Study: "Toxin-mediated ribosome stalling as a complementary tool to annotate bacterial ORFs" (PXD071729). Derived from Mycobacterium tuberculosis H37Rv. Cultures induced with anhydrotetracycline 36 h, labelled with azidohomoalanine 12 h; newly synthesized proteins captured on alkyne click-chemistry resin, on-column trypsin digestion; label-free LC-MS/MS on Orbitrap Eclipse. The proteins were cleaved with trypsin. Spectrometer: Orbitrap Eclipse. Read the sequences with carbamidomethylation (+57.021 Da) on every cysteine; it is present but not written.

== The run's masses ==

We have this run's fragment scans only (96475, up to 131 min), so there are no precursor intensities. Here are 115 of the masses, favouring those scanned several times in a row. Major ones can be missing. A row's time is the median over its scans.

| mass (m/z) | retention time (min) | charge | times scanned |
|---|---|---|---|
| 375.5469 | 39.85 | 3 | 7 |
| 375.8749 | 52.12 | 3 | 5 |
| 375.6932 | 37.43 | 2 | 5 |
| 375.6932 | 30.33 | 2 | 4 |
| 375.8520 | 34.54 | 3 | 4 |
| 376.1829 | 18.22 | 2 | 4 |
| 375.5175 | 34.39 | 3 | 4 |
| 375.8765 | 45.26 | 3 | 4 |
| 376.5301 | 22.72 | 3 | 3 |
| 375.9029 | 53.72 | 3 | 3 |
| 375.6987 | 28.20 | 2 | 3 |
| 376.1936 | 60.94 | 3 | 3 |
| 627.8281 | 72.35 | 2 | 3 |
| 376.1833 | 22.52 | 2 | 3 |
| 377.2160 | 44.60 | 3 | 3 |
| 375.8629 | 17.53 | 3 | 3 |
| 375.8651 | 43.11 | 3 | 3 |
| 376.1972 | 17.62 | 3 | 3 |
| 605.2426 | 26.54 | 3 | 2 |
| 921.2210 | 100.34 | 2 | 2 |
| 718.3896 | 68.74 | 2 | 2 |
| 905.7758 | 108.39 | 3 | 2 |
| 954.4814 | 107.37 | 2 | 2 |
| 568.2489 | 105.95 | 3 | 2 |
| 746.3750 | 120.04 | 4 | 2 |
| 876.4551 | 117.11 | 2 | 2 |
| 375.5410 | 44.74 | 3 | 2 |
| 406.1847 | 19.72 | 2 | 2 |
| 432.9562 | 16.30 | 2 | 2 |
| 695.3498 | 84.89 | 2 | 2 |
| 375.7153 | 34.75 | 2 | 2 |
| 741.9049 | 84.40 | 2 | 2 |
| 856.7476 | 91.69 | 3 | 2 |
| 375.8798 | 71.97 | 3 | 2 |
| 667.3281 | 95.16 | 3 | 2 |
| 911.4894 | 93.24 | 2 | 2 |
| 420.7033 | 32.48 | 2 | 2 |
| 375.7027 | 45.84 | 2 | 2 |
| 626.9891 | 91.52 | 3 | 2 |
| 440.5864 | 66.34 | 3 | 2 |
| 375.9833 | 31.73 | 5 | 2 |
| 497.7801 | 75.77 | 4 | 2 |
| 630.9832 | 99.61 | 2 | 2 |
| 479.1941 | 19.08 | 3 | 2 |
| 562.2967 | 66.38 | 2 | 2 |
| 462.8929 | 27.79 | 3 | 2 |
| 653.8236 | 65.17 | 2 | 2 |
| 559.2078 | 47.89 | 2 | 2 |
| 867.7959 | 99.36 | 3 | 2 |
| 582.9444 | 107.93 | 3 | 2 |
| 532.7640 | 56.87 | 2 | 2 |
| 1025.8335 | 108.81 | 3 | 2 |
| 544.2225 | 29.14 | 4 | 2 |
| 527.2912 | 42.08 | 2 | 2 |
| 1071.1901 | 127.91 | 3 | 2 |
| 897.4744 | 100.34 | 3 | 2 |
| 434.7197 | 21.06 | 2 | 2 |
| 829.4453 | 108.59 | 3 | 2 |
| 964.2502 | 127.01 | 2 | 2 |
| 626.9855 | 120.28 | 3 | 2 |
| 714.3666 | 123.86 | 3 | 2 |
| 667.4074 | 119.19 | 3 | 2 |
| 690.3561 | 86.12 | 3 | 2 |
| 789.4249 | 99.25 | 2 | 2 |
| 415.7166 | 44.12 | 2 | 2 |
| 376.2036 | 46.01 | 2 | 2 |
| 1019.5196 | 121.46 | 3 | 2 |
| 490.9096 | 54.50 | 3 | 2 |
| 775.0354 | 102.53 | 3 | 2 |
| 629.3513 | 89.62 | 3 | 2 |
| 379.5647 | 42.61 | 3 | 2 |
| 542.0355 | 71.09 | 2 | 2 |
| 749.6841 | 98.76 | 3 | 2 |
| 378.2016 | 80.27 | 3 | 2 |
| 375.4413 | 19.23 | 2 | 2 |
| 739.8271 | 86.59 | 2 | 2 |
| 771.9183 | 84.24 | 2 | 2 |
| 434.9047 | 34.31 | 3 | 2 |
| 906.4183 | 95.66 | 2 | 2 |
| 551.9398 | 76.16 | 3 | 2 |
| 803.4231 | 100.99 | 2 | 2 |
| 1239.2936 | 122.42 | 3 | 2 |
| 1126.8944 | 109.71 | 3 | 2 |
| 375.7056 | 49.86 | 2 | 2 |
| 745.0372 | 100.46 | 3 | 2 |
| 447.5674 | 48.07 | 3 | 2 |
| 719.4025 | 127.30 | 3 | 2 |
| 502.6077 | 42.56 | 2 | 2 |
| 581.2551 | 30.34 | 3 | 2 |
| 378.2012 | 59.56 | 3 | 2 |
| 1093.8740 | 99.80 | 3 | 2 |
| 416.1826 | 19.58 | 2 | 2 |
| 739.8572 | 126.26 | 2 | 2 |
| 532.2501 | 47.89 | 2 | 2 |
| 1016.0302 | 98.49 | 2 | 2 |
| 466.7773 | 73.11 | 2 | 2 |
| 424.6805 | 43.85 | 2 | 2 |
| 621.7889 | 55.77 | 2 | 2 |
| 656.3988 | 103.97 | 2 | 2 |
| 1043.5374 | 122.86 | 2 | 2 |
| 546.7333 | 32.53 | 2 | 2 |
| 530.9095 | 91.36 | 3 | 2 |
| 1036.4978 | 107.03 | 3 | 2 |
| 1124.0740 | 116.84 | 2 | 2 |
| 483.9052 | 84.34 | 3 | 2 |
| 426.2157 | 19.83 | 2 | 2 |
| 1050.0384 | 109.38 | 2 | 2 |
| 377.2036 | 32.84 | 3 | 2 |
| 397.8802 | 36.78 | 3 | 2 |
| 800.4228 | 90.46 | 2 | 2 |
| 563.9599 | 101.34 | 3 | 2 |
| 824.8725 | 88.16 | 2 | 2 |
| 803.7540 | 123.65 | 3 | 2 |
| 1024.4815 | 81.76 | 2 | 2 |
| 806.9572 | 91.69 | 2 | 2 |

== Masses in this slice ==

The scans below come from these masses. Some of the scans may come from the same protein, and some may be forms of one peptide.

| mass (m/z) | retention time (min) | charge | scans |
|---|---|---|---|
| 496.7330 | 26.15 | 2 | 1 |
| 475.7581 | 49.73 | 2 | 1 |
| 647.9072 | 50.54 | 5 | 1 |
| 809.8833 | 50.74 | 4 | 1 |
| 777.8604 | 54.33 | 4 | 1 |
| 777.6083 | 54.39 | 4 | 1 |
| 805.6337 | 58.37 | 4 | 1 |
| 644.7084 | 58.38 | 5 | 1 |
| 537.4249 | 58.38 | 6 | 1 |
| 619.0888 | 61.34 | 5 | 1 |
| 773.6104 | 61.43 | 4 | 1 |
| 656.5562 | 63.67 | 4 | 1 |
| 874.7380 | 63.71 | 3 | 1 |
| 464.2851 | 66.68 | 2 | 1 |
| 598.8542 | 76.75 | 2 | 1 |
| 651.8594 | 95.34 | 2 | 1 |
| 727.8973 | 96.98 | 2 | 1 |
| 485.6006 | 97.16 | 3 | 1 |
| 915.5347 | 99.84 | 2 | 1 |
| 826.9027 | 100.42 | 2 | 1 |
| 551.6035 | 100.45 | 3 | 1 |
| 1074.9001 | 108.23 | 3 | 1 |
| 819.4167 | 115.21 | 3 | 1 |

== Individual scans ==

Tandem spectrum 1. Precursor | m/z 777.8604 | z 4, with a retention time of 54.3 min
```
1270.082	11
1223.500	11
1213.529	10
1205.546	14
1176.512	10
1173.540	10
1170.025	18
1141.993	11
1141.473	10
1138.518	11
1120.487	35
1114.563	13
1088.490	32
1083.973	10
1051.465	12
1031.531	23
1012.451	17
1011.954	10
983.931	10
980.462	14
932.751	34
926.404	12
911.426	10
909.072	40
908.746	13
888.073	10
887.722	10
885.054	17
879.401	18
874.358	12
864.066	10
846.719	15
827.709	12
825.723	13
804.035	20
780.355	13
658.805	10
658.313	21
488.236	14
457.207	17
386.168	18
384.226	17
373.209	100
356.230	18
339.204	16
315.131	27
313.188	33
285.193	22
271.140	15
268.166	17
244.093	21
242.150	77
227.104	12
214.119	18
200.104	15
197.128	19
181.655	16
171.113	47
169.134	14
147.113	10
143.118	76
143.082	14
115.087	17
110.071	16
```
First choice: GLAAAADGAAVGCGHAGDGNVHM[Oxidation]AIACKDPEK at M+1
Certainty: 98%
Identified fragments: y1 (147.113), y3 (373.209), y4 (488.236), y9 (1031.531), y11^2 (658.313), y16^2 (879.401), y19^2 (1011.954), y21^2 (1120.487), y22^2 (1170.025), y22^3 (780.355), y23^2 (1205.546), y23^3 (804.035), y24^3 (827.709), y25^3 (846.719), y26^3 (885.054), y27^3 (908.746), b2 (171.113), b3 (242.150), b4 (313.188), b5 (384.226), y10-CH4SO (1114.563), y21-CH4SO^2 (1088.490), y23-CH4SO^2 (1173.540), a2 (143.118), a4 (285.193), a5 (356.230), int(AA-CO) (115.087), int(AA) (143.082), int(GAA) (200.104), int(NV) (214.119), int(PE) (227.104), int(ADG) (244.093), int(GNV) (271.140), int(AADG) (315.131), int(DGNV) (386.168), H immonium (110.071), y19^2 M+1 (1012.451)

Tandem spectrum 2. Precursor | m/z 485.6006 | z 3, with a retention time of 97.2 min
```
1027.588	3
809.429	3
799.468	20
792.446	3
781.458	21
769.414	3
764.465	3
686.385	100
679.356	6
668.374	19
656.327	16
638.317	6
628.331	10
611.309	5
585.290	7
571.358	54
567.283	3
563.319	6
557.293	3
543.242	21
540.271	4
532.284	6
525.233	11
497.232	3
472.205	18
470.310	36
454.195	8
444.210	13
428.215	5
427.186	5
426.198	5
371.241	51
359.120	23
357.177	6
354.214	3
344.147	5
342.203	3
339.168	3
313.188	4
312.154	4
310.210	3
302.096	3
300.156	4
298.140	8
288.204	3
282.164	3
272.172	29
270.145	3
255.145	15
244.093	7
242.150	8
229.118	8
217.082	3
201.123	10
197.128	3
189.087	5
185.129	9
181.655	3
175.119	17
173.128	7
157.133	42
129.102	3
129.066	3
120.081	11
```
First choice: ALGADDIIDTVVPR
Certainty: 99%
Identified fragments: y1 (175.119), y2 (272.172), y3 (371.241), y4 (470.310), y5 (571.358), y6 (686.385), y7 (799.468), y9 (1027.588), b2 (185.129), b3 (242.150), b4 (313.188), b5 (428.215), b6 (543.242), b7 (656.327), b8 (769.414), y2-NH3 (255.145), y3-NH3 (354.214), y6-H2O (668.374), y7-H2O (781.458), b6-H2O (525.233), b7-H2O (638.317), a2 (157.133), a7 (628.331), int(GA) (129.066), int(TV-CO) (173.128), int(DT-CO) (189.087), int(VP) (197.128), int(TV) (201.123), int(DT) (217.082), int(DI) (229.118), int(GAD) (244.093), int(ADD) (302.096), int(DII) (342.203), int(DDI) (344.147), int(LGAD) (357.177), int(GADD) (359.120)

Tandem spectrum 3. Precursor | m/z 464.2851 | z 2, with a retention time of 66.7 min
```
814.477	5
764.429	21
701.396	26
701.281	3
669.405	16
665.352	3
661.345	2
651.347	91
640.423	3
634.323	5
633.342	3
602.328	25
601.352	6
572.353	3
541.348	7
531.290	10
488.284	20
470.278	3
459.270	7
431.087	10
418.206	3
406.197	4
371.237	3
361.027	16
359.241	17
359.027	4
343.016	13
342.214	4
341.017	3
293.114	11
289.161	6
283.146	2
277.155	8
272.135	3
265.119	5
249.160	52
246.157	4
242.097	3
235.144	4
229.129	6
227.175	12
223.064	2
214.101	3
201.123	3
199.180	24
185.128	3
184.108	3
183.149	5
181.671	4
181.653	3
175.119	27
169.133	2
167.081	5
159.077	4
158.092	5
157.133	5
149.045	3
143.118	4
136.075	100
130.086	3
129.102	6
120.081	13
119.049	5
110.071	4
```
First choice: LLVALENR
Certainty: 99%
Identified fragments: y1 (175.119), y2 (289.161), y3 (418.206), y4 (531.290), y5 (602.328), y6 (701.396), y7 (814.477), b2 (227.175), y1-NH3 (158.092), y2-NH3 (272.135), a2 (199.180)

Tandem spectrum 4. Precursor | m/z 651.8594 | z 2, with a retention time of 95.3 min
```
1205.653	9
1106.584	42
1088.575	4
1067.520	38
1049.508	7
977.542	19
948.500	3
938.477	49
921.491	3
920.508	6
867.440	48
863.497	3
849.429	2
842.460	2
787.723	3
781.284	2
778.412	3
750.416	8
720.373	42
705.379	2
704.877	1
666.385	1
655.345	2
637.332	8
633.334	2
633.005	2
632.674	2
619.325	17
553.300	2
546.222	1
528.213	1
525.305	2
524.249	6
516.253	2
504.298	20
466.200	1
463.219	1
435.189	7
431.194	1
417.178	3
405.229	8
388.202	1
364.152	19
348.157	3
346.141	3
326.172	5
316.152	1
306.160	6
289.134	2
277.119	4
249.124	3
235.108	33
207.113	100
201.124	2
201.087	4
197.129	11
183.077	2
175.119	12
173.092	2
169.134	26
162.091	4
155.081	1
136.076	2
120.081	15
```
First choice: PVEGGLLISFDR
Certainty: 99%
Identified fragments: y1 (175.119), y4 (524.249), y5 (637.332), y6 (750.416), y7 (863.497), y9 (977.542), y10 (1106.584), y11 (1205.653), b2 (197.129), b3 (326.172), b6 (553.300), b7 (666.385), y5-H2O (619.325), y10-H2O (1088.575), a2 (169.134), a6 (525.305), int(ISFD) (463.219), F immonium (120.081)

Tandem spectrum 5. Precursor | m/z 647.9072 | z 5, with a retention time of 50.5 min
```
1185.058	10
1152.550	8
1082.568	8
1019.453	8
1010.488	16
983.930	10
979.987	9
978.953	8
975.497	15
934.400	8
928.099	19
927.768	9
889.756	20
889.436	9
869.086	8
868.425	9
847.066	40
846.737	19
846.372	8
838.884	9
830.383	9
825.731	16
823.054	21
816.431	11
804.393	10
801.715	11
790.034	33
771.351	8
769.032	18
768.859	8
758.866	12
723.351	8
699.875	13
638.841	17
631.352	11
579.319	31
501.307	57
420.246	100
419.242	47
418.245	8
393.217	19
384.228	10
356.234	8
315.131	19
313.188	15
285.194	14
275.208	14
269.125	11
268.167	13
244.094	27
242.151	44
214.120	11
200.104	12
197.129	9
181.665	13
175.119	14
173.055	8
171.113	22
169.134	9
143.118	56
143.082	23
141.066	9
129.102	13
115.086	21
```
First choice: GLAAAADGAAVGCGHAGDGNVHM[Oxidation]AIACKDPEKK
Certainty: 90%
Identified fragments: y2 (275.208), y4 (501.307), y8 (975.497), y18^2 (978.953), y22^3 (790.034), y23^3 (823.054), y24^3 (846.737), y27^3 (927.768), b2 (171.113), b3 (242.151), b4 (313.188), b5 (384.228), y1-H2O (129.102), a2 (143.118), a4 (285.194), a5 (356.234), int(GAA) (200.104), int(AAA) (214.120), int(ADG) (244.094), int(AADG) (315.131), y24^3 M+1 (847.066), y27^3 M+1 (928.099)

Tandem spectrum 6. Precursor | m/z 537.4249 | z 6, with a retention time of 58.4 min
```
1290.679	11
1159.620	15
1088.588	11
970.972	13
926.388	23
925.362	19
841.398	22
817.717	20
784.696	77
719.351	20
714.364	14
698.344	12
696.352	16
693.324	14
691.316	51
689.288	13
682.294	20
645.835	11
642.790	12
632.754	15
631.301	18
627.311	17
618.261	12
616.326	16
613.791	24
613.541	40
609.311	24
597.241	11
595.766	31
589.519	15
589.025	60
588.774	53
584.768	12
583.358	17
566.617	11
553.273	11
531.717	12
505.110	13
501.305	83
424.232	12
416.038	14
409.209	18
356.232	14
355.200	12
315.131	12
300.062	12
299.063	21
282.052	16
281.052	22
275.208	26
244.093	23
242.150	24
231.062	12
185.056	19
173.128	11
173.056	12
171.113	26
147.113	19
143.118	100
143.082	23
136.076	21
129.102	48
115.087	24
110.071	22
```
Against scan 5, this peptide measures about 15.99 Da lighter. The peaks in common include that scan's b2, b3, y2 and y4. Moved by the same mass, divided by the ion's charge: that scan's y18^2 to 970.972, y22^3 to 784.696, y23^3 to 817.717, y24^3 to 841.398.
First choice: GLAAAADGAAVGCGHAGDGNVHMAIACKDPEKK
Certainty: 99%
Identified fragments: y1 (147.113), y2 (275.208), y4 (501.305), y5 (616.326), y9 (1088.588), y10 (1159.620), y11^2 (645.835), y12^2 (714.364), y15^3 (566.617), y18^2 (970.972), y22^3 (784.696), y23^3 (817.717), y24^3 (841.398), b2 (171.113), b3 (242.150), b8 (627.311), b9 (698.344), y1-H2O (129.102), b15-H2O^2 (631.301), a2 (143.118), int(AA-CO) (115.087), int(AA) (143.082), int(DG) (173.056), int(ADG) (244.093), int(AADG) (315.131), int(PEK) (355.200), H immonium (110.071)

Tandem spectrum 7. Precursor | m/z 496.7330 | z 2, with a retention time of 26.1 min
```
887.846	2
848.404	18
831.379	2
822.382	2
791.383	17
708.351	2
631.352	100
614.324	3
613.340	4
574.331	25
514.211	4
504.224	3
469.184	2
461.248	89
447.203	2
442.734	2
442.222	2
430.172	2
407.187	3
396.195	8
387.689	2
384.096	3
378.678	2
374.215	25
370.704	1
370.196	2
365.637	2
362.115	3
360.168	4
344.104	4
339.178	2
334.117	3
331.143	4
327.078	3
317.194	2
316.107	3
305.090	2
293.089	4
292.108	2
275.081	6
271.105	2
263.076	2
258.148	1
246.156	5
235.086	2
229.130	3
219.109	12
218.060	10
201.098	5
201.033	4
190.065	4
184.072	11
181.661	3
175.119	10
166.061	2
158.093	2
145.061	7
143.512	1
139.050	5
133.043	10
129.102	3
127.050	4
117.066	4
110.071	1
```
First choice: GSGCGLSGAAR
Certainty: 99%
Identified fragments: y1 (175.119), y2 (246.156), y3 (317.194), y4 (374.215), y5 (461.248), y6 (574.331), y7 (631.352), y8 (791.383), y8^2 (396.195), y9 (848.404), b2 (145.061), b4 (362.115), y1-NH3 (158.093), y2-NH3 (229.130), y7-H2O (613.340), y7-NH3 (614.324), y9-NH3 (831.379), b2-H2O (127.050), b3-H2O (184.072), b4-H2O (344.104), b6-H2O (514.211), a2 (117.066), a4 (334.117), int(GC-CO) (190.065), int(GC) (218.060), int(GCG) (275.081), int(SGC) (305.090), int(CGL) (331.143), C(cam) immonium (133.043)

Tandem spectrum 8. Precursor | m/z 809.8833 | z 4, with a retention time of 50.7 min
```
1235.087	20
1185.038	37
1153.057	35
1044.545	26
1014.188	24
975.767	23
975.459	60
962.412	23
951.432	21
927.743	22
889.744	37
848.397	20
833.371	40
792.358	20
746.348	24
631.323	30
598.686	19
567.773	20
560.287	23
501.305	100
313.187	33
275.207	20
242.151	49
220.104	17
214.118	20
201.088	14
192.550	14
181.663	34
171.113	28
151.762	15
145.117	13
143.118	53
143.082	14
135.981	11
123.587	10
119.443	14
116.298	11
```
First choice: GLAAAADGAAVGCGHAGDGNVHM[Oxidation]AIACKDPEKK at M+1
Certainty: 60%
Identified fragments: y2 (275.207), y4 (501.305), y27^3 (927.743), y28^3 (951.432), b2 (171.113), b3 (242.151), b4 (313.187), a2 (143.118), int(AAA) (214.118)

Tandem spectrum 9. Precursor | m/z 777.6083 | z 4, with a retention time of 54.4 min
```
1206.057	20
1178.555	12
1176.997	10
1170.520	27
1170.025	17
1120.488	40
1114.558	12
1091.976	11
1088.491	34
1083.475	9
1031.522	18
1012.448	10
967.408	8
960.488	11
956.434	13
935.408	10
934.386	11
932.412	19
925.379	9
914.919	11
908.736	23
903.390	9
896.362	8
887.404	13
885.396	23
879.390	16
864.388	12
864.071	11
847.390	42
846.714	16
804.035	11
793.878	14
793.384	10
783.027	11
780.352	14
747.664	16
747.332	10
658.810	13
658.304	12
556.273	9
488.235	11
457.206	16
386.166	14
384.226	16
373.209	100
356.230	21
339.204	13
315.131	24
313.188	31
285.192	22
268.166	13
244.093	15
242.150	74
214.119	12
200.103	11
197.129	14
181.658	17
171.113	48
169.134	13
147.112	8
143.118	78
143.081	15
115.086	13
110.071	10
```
Against scan 5, the neutral mass is about 128.10 Da lighter. The peaks in common include that scan's b2, b3, b4 and b5. Moved by the same mass, divided by the ion's charge: that scan's y2 to 147.112 (y1 here), y4 to 373.209 (y3 here), y8 to 847.390 (y7 here), y18^2 to 914.919 (y17^2 here), y22^3 to 747.332 (y21^3 here).
First choice: GLAAAADGAAVGCGHAGDGNVHM[Oxidation]AIACKDPEK
Certainty: 99%
Identified fragments: y1 (147.112), y3 (373.209), y4 (488.235), y7 (847.390), y8 (960.488), y9 (1031.522), y10 (1178.555), y11^2 (658.304), y14^2 (793.384), y16^2 (879.390), y17^2 (914.919), y20^2 (1091.976), y21^2 (1120.488), y21^3 (747.332), y22^2 (1170.025), y22^3 (780.352), y23^3 (804.035), y25^3 (846.714), y27^3 (908.736), y28^3 (932.412), b2 (171.113), b3 (242.150), b4 (313.188), b5 (384.226), y10-CH4SO (1114.558), y20-NH3^2 (1083.475), y21-CH4SO^2 (1088.491), b22-H2O^2 (956.434), a2 (143.118), a4 (285.192), a5 (356.230), int(AA-CO) (115.086), int(AA) (143.081), int(GAA) (200.103), int(NV) (214.119), int(ADG) (244.093), int(AADG) (315.131), int(DGNV) (386.166), H immonium (110.071), y11^2 M+1 (658.810), y21^3 M+1 (747.664), y22^2 M+1 (1170.520)

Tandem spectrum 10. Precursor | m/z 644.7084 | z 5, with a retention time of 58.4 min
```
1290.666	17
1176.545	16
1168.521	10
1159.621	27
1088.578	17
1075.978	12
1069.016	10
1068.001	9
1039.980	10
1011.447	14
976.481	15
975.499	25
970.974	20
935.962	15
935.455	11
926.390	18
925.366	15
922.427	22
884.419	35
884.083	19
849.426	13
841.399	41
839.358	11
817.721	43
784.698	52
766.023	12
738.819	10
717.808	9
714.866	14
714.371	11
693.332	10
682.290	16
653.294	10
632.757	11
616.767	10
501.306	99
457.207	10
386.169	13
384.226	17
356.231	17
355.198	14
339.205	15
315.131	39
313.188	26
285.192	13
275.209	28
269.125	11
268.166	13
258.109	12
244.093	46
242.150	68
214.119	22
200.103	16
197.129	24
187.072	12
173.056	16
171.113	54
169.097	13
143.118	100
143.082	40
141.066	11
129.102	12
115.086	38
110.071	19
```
Same neutral mass as scan 6, in a different charge state and at about the same time. Recurring here: scan 6's y4, y9, y10, y12^2, y18^2, y22^3, y23^3 and y24^3.
First choice: GLAAAADGAAVGCGHAGDGNVHMAIACKDPEKK
Certainty: 99%
Identified fragments: y2 (275.209), y4 (501.306), y8 (975.499), y9 (1088.578), y10 (1159.621), y11 (1290.666), y12^2 (714.371), y15^2 (849.426), y17^2 (935.455), y18^2 (970.974), y19^3 (693.332), y20^2 (1068.001), y22^2 (1176.545), y22^3 (784.698), y23^3 (817.721), y24^3 (841.399), y26^3 (884.083), y27^3 (922.427), b2 (171.113), b3 (242.150), b4 (313.188), b5 (384.226), y1-H2O (129.102), a2 (143.118), a4 (285.192), a5 (356.231), int(AA-CO) (115.086), int(AA) (143.082), int(DG) (173.056), int(AD) (187.072), int(GAA) (200.103), int(NV) (214.119), int(ADG) (244.093), int(AAD) (258.109), int(AADG) (315.131), int(PEK) (355.198), int(DGNV) (386.169), H immonium (110.071), y12^2 M+1 (714.866), y26^3 M+1 (884.419), y17^2 M+1 (935.962)

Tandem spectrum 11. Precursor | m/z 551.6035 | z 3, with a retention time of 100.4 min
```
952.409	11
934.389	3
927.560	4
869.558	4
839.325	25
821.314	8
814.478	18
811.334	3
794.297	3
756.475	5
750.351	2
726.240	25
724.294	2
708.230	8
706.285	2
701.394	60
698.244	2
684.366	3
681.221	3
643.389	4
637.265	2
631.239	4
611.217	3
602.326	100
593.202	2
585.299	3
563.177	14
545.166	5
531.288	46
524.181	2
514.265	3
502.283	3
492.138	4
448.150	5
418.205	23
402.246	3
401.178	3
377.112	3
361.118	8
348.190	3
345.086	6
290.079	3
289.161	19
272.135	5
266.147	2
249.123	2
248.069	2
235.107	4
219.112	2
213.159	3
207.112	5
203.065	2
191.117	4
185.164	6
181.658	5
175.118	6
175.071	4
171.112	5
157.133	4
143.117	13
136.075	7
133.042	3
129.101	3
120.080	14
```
Against scan 3, the neutral mass is about 725.23 Da heavier. Recurring here: scan 3's y1, y2, y3, y4, y5, y6 and y7. Moved by the same mass: scan 3's b2 to 952.409 (b8 here).
First choice: DSCEAYLLVALENR
Certainty: 99%
Identified fragments: y1 (175.118), y2 (289.161), y3 (418.205), y4 (531.288), y4^2 (266.147), y5 (602.326), y6 (701.394), y7 (814.478), y8 (927.560), b2 (203.065), b4 (492.138), b5 (563.177), b6 (726.240), b7 (839.325), b8 (952.409), y2-NH3 (272.135), y3-NH3 (401.178), y4-NH3 (514.265), y5-NH3 (585.299), y6-NH3 (684.366), b3-H2O (345.086), b5-H2O (545.166), b6-H2O (708.230), b7-H2O (821.314), b8-H2O (934.389), a2 (175.071), a6 (698.244), a7 (811.334), int(VA-CO) (143.117), int(VA) (171.112), int(LV-CO) (185.164), int(LV) (213.159), int(SC) (248.069), int(CE) (290.079), int(CEA) (361.118), int(SCE) (377.112), int(SCEA) (448.150), int(CEAY) (524.181), C(cam) immonium (133.042), Y immonium (136.075)
Likely interfering peptide: SFLLQLGGIR/2 at m/z 552.33, with b2 (235.107), b3 (348.190), y4 (402.246), y6 (643.389), y7 (756.475), y8 (869.558)

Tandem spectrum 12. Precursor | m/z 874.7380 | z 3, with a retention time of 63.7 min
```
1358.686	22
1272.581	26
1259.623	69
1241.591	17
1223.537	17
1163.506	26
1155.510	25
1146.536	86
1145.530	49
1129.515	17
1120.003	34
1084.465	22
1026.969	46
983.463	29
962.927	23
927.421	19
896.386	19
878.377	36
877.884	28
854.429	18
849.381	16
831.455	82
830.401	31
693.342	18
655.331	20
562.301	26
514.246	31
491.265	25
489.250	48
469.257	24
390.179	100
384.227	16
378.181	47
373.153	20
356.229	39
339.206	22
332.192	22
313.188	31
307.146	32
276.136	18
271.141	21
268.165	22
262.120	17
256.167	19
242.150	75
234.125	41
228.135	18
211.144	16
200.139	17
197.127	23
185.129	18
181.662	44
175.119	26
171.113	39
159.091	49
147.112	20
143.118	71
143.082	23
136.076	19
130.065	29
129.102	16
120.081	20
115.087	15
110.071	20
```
Compared with scan 10, this peptide measures about 597.31 Da lighter. Shared peaks include that scan's b2, b3, b4 and b5. Moved by the same mass, divided by the ion's charge: that scan's y8 to 378.181 (y3 here), y9 to 491.265 (y4 here), y10 to 562.301 (y5 here), y11 to 693.342 (y6 here), y22^2 to 877.884 (y17^2 here).
First choice: GLAAAADGAAVGCGHAGDGNVHMAIACK
Certainty: 99%
Identified fragments: y1 (147.112), y2 (307.146), y3 (378.181), y4 (491.265), y5 (562.301), y6 (693.342), y7 (830.401), y12 (1272.581), y16^2 (849.381), y17^2 (877.884), y18^2 (927.421), y19^2 (962.927), y21^2 (1026.969), y22^2 (1084.465), y23^2 (1120.003), y24^2 (1155.510), b2 (171.113), b3 (242.150), b4 (313.188), b5 (384.227), y1-H2O (129.102), a2 (143.118), a5 (356.229), int(AVG) (228.135), int(LAA) (256.167), int(GNV) (271.141), H immonium (110.071)

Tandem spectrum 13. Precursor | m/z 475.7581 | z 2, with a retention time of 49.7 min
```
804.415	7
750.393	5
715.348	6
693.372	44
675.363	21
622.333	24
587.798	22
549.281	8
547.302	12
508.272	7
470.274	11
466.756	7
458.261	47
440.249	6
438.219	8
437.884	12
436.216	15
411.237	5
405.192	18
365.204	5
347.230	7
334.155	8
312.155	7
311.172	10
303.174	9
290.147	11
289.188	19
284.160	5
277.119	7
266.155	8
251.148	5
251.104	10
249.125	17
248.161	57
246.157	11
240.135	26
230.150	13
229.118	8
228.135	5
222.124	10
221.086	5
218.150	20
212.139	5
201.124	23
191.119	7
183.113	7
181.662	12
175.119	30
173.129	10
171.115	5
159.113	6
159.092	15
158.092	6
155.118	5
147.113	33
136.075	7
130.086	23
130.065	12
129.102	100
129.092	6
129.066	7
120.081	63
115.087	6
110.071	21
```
First choice: EKAFWAAK
Certainty: 98%
Identified fragments: y1 (147.113), y2 (218.150), y3 (289.188), y5 (622.333), y6 (693.372), y7^2 (411.237), y1-H2O (129.102), y1-NH3 (130.086), y2-NH3 (201.124), b2-H2O (240.135), b3-H2O (311.172), b3-NH3 (312.155), a2 (230.150), p-H2O^2 (466.756), int(AFW) (405.192), F immonium (120.081), W immonium (159.092)

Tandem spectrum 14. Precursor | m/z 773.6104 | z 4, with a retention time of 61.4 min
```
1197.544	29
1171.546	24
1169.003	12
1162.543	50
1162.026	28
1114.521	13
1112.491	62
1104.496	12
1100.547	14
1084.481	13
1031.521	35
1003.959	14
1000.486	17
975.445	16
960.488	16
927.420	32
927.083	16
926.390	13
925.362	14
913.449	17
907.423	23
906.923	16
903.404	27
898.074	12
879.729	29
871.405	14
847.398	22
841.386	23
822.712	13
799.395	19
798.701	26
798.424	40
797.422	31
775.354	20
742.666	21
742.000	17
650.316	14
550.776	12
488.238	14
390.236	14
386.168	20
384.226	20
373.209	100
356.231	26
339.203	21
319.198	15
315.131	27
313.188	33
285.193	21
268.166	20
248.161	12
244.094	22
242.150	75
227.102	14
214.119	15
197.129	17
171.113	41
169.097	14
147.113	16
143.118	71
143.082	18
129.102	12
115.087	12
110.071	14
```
Compared with scan 9, the neutral mass is about 15.99 Da lighter. Shared peaks include scan 9's b4, b5, y1, y3, y4, y7, y8 and y9. Shifted by that mass, divided by the ion's charge: scan 9's y11^2 to 650.316, y16^2 to 871.405, y17^2 to 906.923, y21^2 to 1112.491, y21^3 to 742.000.
First choice: GLAAAADGAAVGCGHAGDGNVHMAIACKDPEK
Certainty: 99%
Identified fragments: y1 (147.113), y3 (373.209), y4 (488.238), y7 (847.398), y8 (960.488), y9 (1031.521), y11^2 (650.316), y16^2 (871.405), y17^2 (906.923), y18^2 (975.445), y19^2 (1003.959), y21^2 (1112.491), y21^3 (742.000), y22^2 (1162.026), y23^2 (1197.544), y23^3 (798.701), y25^3 (841.386), y26^3 (879.729), y27^3 (903.404), y28^3 (927.083), b2 (171.113), b3 (242.150), b4 (313.188), b5 (384.226), y1-H2O (129.102), a2 (143.118), a4 (285.193), a5 (356.231), int(AA-CO) (115.087), int(AA) (143.082), int(NV) (214.119), int(PE) (227.102), int(ADG) (244.094), int(AADG) (315.131), int(DGNV) (386.168), H immonium (110.071), y17^2 M+1 (907.423), y28^3 M+1 (927.420)

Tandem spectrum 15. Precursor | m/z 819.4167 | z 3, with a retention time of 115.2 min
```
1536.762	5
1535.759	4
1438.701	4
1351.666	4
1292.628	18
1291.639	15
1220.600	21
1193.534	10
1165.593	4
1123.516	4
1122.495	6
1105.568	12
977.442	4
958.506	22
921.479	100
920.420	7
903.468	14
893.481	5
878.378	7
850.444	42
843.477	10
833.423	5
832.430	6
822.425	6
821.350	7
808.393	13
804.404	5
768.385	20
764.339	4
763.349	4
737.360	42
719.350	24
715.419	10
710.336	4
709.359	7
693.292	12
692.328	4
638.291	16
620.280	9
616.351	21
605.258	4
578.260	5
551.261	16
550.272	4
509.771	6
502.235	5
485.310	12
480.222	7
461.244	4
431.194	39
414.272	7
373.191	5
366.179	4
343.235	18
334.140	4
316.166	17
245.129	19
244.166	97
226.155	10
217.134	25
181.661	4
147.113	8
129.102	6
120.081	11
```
First choice: LDHNASVLAPFADFDQVMAAVPK
Certainty: 99%
Identified fragments: y1 (147.113), y2 (244.166), y3 (343.235), y4 (414.272), y5 (485.310), y6 (616.351), y7 (715.419), y8 (843.477), y9 (958.506), y10 (1105.568), y11 (1220.600), y12 (1291.639), y13 (1438.701), y14 (1535.759), y14^2 (768.385), b3 (366.179), b4 (480.222), b5 (551.261), b6 (638.291), b7 (737.360), b8 (850.444), b9 (921.479), b9^2 (461.244), b10^2 (509.771), b11 (1165.593), b13 (1351.666), y1-H2O (129.102), y2-H2O (226.155), b6-H2O (620.280), b7-H2O (719.350), b8-H2O (832.430), b8-NH3 (833.423), b9-H2O (903.468), a9 (893.481), int(PF-CO) (217.134), int(PF) (245.129), int(APF) (316.166), int(FAD) (334.140), int(VMAA) (373.191), int(PFAD) (431.194), int(PFADF) (578.260), int(PFADFD) (693.292), F immonium (120.081), y14 M+1 (1536.762)

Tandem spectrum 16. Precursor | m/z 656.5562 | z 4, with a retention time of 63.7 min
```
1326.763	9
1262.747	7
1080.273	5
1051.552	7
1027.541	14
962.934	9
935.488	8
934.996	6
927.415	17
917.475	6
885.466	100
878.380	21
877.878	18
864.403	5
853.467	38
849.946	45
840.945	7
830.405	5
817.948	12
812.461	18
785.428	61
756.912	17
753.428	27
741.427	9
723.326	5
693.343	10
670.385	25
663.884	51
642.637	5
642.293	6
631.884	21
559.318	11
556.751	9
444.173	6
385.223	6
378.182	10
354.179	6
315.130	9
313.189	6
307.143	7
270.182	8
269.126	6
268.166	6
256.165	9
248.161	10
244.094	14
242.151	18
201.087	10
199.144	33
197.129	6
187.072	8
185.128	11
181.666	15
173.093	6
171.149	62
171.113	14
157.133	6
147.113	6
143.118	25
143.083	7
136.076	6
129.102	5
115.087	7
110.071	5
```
First choice: GLAAAADGAAVGCGHAGDGNVHMAIACK at M+1
Certainty: 90%
Identified fragments: y1 (147.113), y2 (307.143), y3 (378.182), y6 (693.343), y7 (830.405), y17^2 (877.878), y18^2 (927.415), y19^2 (962.934), y19^3 (642.293), y22^3 (723.326), b2 (171.113), b3 (242.151), b4 (313.189), y1-H2O (129.102), a2 (143.118), H immonium (110.071), y17^2 M+1 (878.380)

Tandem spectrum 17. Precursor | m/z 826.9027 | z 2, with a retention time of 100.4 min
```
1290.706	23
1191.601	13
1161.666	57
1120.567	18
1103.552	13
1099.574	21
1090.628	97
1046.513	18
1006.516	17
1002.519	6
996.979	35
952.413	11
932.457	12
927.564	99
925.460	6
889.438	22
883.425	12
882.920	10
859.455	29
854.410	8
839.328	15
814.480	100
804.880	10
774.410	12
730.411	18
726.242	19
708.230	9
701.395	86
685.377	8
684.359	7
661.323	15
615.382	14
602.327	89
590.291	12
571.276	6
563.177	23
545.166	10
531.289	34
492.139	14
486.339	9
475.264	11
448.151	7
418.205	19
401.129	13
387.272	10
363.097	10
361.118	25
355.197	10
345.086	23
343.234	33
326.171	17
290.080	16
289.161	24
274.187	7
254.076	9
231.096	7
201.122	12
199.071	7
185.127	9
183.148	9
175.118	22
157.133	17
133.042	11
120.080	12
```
The same neutral mass as scan 11, at another charge and at about the same time. Shared peaks include scan 11's y1, y2, y3, y4, y5, y6, y7 and y8.
First choice: DSCEAYLLVALENR
Certainty: 99%
Identified fragments: y1 (175.118), y2 (289.161), y3 (418.205), y4 (531.289), y5 (602.327), y6 (701.395), y7 (814.480), y8 (927.564), y9 (1090.628), y10 (1161.666), y11 (1290.706), b3 (363.097), b4 (492.139), b5 (563.177), b6 (726.242), b7 (839.328), b8 (952.413), b3-H2O (345.086), b5-H2O (545.166), b6-H2O (708.230), int(CE) (290.080), int(CEA) (361.118), int(SCEA) (448.151), C(cam) immonium (133.042)
Likely interfering peptide: ALSTPSGVTEITEANFEDEVIVR/3 at m/z 826.42, with b2 (185.127), y2 (274.187), y3 (387.272), y4 (486.339), y5 (615.382), y6 (730.411), y7 (859.455), y8 (1006.516), y9 (1120.567), y10 (1191.601)

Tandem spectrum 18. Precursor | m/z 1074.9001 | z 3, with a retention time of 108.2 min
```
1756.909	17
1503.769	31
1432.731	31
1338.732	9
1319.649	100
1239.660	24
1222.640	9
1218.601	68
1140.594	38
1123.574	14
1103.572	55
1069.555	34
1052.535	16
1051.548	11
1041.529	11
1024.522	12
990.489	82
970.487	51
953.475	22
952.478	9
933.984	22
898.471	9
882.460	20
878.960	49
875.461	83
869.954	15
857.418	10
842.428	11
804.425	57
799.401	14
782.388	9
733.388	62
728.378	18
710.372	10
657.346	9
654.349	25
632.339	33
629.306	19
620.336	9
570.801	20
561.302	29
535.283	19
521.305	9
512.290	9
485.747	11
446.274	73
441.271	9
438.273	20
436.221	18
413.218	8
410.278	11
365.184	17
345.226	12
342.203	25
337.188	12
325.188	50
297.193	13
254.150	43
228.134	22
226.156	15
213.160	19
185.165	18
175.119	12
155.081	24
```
First choice: VLEVDTANQVAVVQPGVALTDLDAATADTGLR
Certainty: 99%
Identified fragments: y1 (175.119), y3 (345.226), y4 (446.274), y5 (561.302), y6 (632.339), y7 (733.388), y8 (804.425), y9 (875.461), y10 (990.489), y11 (1103.572), y12 (1218.601), y13 (1319.649), y14 (1432.731), y15 (1503.769), y18 (1756.909), y18^2 (878.960), b2 (213.160), b3 (342.203), b4 (441.271), b6 (657.346), b7 (728.378), b8 (842.428), b9 (970.487), b10 (1069.555), b11 (1140.594), b12 (1239.660), b13 (1338.732), y18-H2O^2 (869.954), y19-H2O^2 (933.984), b7-H2O (710.372), b9-H2O (952.478), b10-H2O (1051.548), b10-NH3 (1052.535), b11-NH3 (1123.574), b12-NH3 (1222.640), a2 (185.165), int(PG) (155.081), int(QV) (228.134), int(PGV) (254.150), int(VQP) (325.188), int(ANQV) (413.218), int(PGVAL) (438.273)

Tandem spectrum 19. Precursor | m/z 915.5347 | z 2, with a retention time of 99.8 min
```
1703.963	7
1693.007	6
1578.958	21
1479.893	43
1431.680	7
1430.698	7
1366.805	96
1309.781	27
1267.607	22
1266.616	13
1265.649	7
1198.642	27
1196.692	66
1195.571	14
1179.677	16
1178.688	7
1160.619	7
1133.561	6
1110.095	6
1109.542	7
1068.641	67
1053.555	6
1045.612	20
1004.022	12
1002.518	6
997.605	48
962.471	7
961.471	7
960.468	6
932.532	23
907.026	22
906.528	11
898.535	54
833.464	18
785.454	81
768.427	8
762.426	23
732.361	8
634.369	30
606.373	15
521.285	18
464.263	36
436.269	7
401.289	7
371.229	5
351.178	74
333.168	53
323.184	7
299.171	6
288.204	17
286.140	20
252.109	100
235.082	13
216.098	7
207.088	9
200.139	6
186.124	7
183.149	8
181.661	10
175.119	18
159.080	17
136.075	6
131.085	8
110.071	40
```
First choice: HNVLGLQAVLPTGEIIR
Certainty: 99%
Identified fragments: y1 (175.119), y2 (288.204), y3 (401.289), y7 (785.454), y8 (898.535), y9 (997.605), y10 (1068.641), y11 (1196.692), y12 (1309.781), y13 (1366.805), y14 (1479.893), y15 (1578.958), y16 (1693.007), b2 (252.109), b3 (351.178), b4 (464.263), b5 (521.285), b6 (634.369), b7 (762.426), b8 (833.464), b9 (932.532), b10 (1045.612), y7-NH3 (768.427), y11-H2O (1178.688), y11-NH3 (1179.677), b2-NH3 (235.082), b3-H2O (333.168), a3 (323.184), a4 (436.269), a6 (606.373), p-H2O^2 (906.528), p-NH3^2 (907.026), int(GLQ) (299.171), H immonium (110.071)

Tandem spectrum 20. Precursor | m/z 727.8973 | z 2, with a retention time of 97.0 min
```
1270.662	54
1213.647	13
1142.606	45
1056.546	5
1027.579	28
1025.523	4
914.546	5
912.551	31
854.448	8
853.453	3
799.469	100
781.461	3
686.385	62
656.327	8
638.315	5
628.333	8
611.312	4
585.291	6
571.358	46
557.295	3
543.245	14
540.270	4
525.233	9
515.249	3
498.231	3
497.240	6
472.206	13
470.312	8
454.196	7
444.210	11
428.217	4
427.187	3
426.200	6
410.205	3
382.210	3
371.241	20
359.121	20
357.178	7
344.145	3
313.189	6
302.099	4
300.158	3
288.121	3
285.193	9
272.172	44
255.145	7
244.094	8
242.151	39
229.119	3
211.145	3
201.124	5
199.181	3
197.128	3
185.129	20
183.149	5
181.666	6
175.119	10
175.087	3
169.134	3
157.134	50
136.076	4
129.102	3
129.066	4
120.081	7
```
The same neutral mass as scan 2, in a different charge state and at about the same time. Recurring here: that scan's y1, y2, y3, y4, y5, y6, y7 and y9.
First choice: ALGADDIIDTVVPR
Certainty: 99%
Identified fragments: y1 (175.119), y2 (272.172), y3 (371.241), y4 (470.312), y5 (571.358), y6 (686.385), y7 (799.469), y8 (912.551), y9 (1027.579), y10 (1142.606), y11 (1213.647), y12 (1270.662), b2 (185.129), b3 (242.151), b4 (313.189), b5 (428.217), b6 (543.245), b7 (656.327), y2-NH3 (255.145), y7-H2O (781.461), b5-H2O (410.205), b6-H2O (525.233), b7-H2O (638.315), a2 (157.134), a4 (285.193), a6 (515.249), a7 (628.333), int(GA) (129.066), int(VP-CO) (169.134), int(VP) (197.128), int(TV) (201.124), int(DI) (229.119), int(GAD) (244.094), int(ADD) (302.099), int(DDI) (344.145), int(LGAD) (357.178), int(GADD) (359.121)

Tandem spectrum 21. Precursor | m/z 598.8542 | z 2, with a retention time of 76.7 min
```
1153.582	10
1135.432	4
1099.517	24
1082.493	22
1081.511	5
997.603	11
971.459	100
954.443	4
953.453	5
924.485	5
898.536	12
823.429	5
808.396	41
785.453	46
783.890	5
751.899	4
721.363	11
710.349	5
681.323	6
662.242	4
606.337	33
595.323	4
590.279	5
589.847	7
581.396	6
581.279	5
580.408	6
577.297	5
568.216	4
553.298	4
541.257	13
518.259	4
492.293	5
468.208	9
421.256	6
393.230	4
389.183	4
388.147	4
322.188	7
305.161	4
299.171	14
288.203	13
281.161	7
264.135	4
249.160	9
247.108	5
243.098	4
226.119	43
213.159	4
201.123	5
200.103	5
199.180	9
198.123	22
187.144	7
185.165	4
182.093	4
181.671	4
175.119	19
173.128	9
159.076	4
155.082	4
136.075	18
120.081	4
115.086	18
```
Against scan 19, the neutral mass is about 633.36 Da lighter. The peaks in common include scan 19's y1, y2, y7, y8 and y9. Moved by the same mass: that scan's b8 to 200.103 (b2 here), b9 to 299.171 (b3 here).
First choice: QAVLPTGEIIR
Certainty: 99%
Identified fragments: y1 (175.119), y2 (288.203), y7 (785.453), y7^2 (393.230), y8 (898.536), y9 (997.603), b2 (200.103), b3 (299.171), b2-H2O (182.093), b3-H2O (281.161), p-H2O^2 (589.847)

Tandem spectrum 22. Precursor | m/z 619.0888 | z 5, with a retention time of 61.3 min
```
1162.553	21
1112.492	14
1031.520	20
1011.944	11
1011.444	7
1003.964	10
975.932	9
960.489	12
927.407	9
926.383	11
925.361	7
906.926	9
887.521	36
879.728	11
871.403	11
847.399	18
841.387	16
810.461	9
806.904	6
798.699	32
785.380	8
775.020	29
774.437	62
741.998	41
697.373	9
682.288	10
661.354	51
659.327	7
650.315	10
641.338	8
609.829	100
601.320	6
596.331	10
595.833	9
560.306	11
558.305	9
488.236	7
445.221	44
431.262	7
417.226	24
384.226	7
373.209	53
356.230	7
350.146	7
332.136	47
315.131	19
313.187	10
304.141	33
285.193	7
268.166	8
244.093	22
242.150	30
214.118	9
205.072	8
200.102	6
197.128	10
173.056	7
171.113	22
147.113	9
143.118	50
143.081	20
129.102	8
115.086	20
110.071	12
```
Same neutral mass as scan 14, in a different charge state and at about the same time. The peaks in common include that scan's y16^2, y17^2, y19^2, y21^2, y21^3, y23^3, y25^3 and y26^3.
First choice: GLAAAADGAAVGCGHAGDGNVHMAIACKDPEK
Certainty: 99%
Identified fragments: y1 (147.113), y3 (373.209), y4 (488.236), y7 (847.399), y8 (960.489), y9 (1031.520), y10 (1162.553), y11^2 (650.315), y14^2 (785.380), y16^2 (871.403), y17^2 (906.926), y19^2 (1003.964), y21^2 (1112.492), y21^3 (741.998), y22^3 (775.020), y23^3 (798.699), y25^3 (841.387), y26^3 (879.728), b2 (171.113), b3 (242.150), b4 (313.187), b5 (384.226), y1-H2O (129.102), a2 (143.118), a4 (285.193), a5 (356.230), int(GAA) (200.102), int(AAA) (214.118), int(ADG) (244.093), int(AADG) (315.131), H immonium (110.071)

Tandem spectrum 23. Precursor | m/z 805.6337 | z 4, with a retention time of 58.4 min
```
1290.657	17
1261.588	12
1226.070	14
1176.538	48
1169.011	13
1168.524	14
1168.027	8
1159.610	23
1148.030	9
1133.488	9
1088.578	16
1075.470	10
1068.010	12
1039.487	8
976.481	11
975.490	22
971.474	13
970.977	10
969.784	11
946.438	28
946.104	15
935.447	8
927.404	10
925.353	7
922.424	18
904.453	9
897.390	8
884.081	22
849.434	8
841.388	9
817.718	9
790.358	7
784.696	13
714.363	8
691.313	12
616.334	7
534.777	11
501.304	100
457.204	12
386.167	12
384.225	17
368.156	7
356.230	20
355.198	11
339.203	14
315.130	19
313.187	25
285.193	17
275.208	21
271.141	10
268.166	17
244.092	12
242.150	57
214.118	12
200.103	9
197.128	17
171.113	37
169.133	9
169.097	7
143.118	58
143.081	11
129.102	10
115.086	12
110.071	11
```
The same neutral mass as scan 6, in a different charge state and at about the same time. Recurring here: that scan's y5, y9, y10, y12^2, y18^2, y22^3, y23^3 and y24^3.
First choice: GLAAAADGAAVGCGHAGDGNVHMAIACKDPEKK
Certainty: 99%
Identified fragments: y2 (275.208), y4 (501.304), y5 (616.334), y7 (904.453), y8 (975.490), y9 (1088.578), y10 (1159.610), y11 (1290.657), y12^2 (714.363), y15^2 (849.434), y17^2 (935.447), y18^2 (970.977), y20^2 (1068.010), y21^2 (1148.030), y22^2 (1176.538), y22^3 (784.696), y23^2 (1226.070), y23^3 (817.718), y24^2 (1261.588), y24^3 (841.388), y26^3 (884.081), y27^3 (922.424), y28^3 (946.104), y29^3 (969.784), b2 (171.113), b3 (242.150), b4 (313.187), b5 (384.225), b19^2 (790.358), y1-H2O (129.102), y22-NH3^2 (1168.027), a2 (143.118), a4 (285.193), a5 (356.230), int(AA-CO) (115.086), int(AA) (143.081), int(GAA) (200.103), int(NV) (214.118), int(ADG) (244.092), int(GNV) (271.141), int(AADG) (315.130), int(PEK) (355.198), int(DGNV) (386.167), H immonium (110.071), y28^3 M+1 (946.438), y18^2 M+1 (971.474), y22-NH3^2 M+1 (1168.524)

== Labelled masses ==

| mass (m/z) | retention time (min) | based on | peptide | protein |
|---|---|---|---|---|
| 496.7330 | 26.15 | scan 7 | GSGCGLSGAAR | Rv2280 |
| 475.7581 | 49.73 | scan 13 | EKAFWAAK | Rv2280 |
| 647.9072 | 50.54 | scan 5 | GLAAAADGAAVGCGHAGDGNVHM[Oxidation]AIACKDPEKK | Rv2280 |
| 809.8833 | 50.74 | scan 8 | GLAAAADGAAVGCGHAGDGNVHM[Oxidation]AIACKDPEKK at M+1 (uncertain) | Rv2280, if the peptide is right |
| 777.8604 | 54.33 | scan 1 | GLAAAADGAAVGCGHAGDGNVHM[Oxidation]AIACKDPEK at M+1 | Rv2280 |
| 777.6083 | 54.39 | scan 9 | GLAAAADGAAVGCGHAGDGNVHM[Oxidation]AIACKDPEK | Rv2280 |
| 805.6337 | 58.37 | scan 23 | GLAAAADGAAVGCGHAGDGNVHMAIACKDPEKK | Rv2280 |
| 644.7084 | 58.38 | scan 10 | GLAAAADGAAVGCGHAGDGNVHMAIACKDPEKK | Rv2280 |
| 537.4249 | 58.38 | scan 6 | GLAAAADGAAVGCGHAGDGNVHMAIACKDPEKK | Rv2280 |
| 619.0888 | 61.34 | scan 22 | GLAAAADGAAVGCGHAGDGNVHMAIACKDPEK | Rv2280 |
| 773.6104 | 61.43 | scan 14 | GLAAAADGAAVGCGHAGDGNVHMAIACKDPEK | Rv2280 |
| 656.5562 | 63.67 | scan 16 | GLAAAADGAAVGCGHAGDGNVHMAIACK at M+1 | Rv2280 |
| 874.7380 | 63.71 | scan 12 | GLAAAADGAAVGCGHAGDGNVHMAIACK | Rv2280 |
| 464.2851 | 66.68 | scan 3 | LLVALENR | Rv2280 |
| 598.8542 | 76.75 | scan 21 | QAVLPTGEIIR | Rv2280 |
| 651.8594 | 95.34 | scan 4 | PVEGGLLISFDR | Rv2280 |
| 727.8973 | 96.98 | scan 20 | ALGADDIIDTVVPR | Rv2280 |
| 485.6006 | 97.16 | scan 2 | ALGADDIIDTVVPR | Rv2280 |
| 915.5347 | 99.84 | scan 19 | HNVLGLQAVLPTGEIIR | Rv2280 |
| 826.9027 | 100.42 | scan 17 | DSCEAYLLVALENR | Rv2280 |
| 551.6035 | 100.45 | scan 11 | DSCEAYLLVALENR | Rv2280 |
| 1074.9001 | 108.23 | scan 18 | VLEVDTANQVAVVQPGVALTDLDAATADTGLR | Rv2280 |
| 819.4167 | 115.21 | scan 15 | LDHNASVLAPFADFDQVMAAVPK | Rv2280 |

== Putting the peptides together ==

- Scans 1, 2, 3, 4, 5, 6, 7, 9, 10, 11, 12, 13, 14, 15, 16, 17, 18, 19, 20, 21, 22 and 23: 13 peptides of Uncharacterized FAD-linked oxidoreductase Rv2280 (Rv2280, P9WIT1). These scans cover residues 70-92, 96-127, 160-176, 215-237, 275-288, 328-349 and 361-393 of its 459 residues. Scan 8 may belong here too.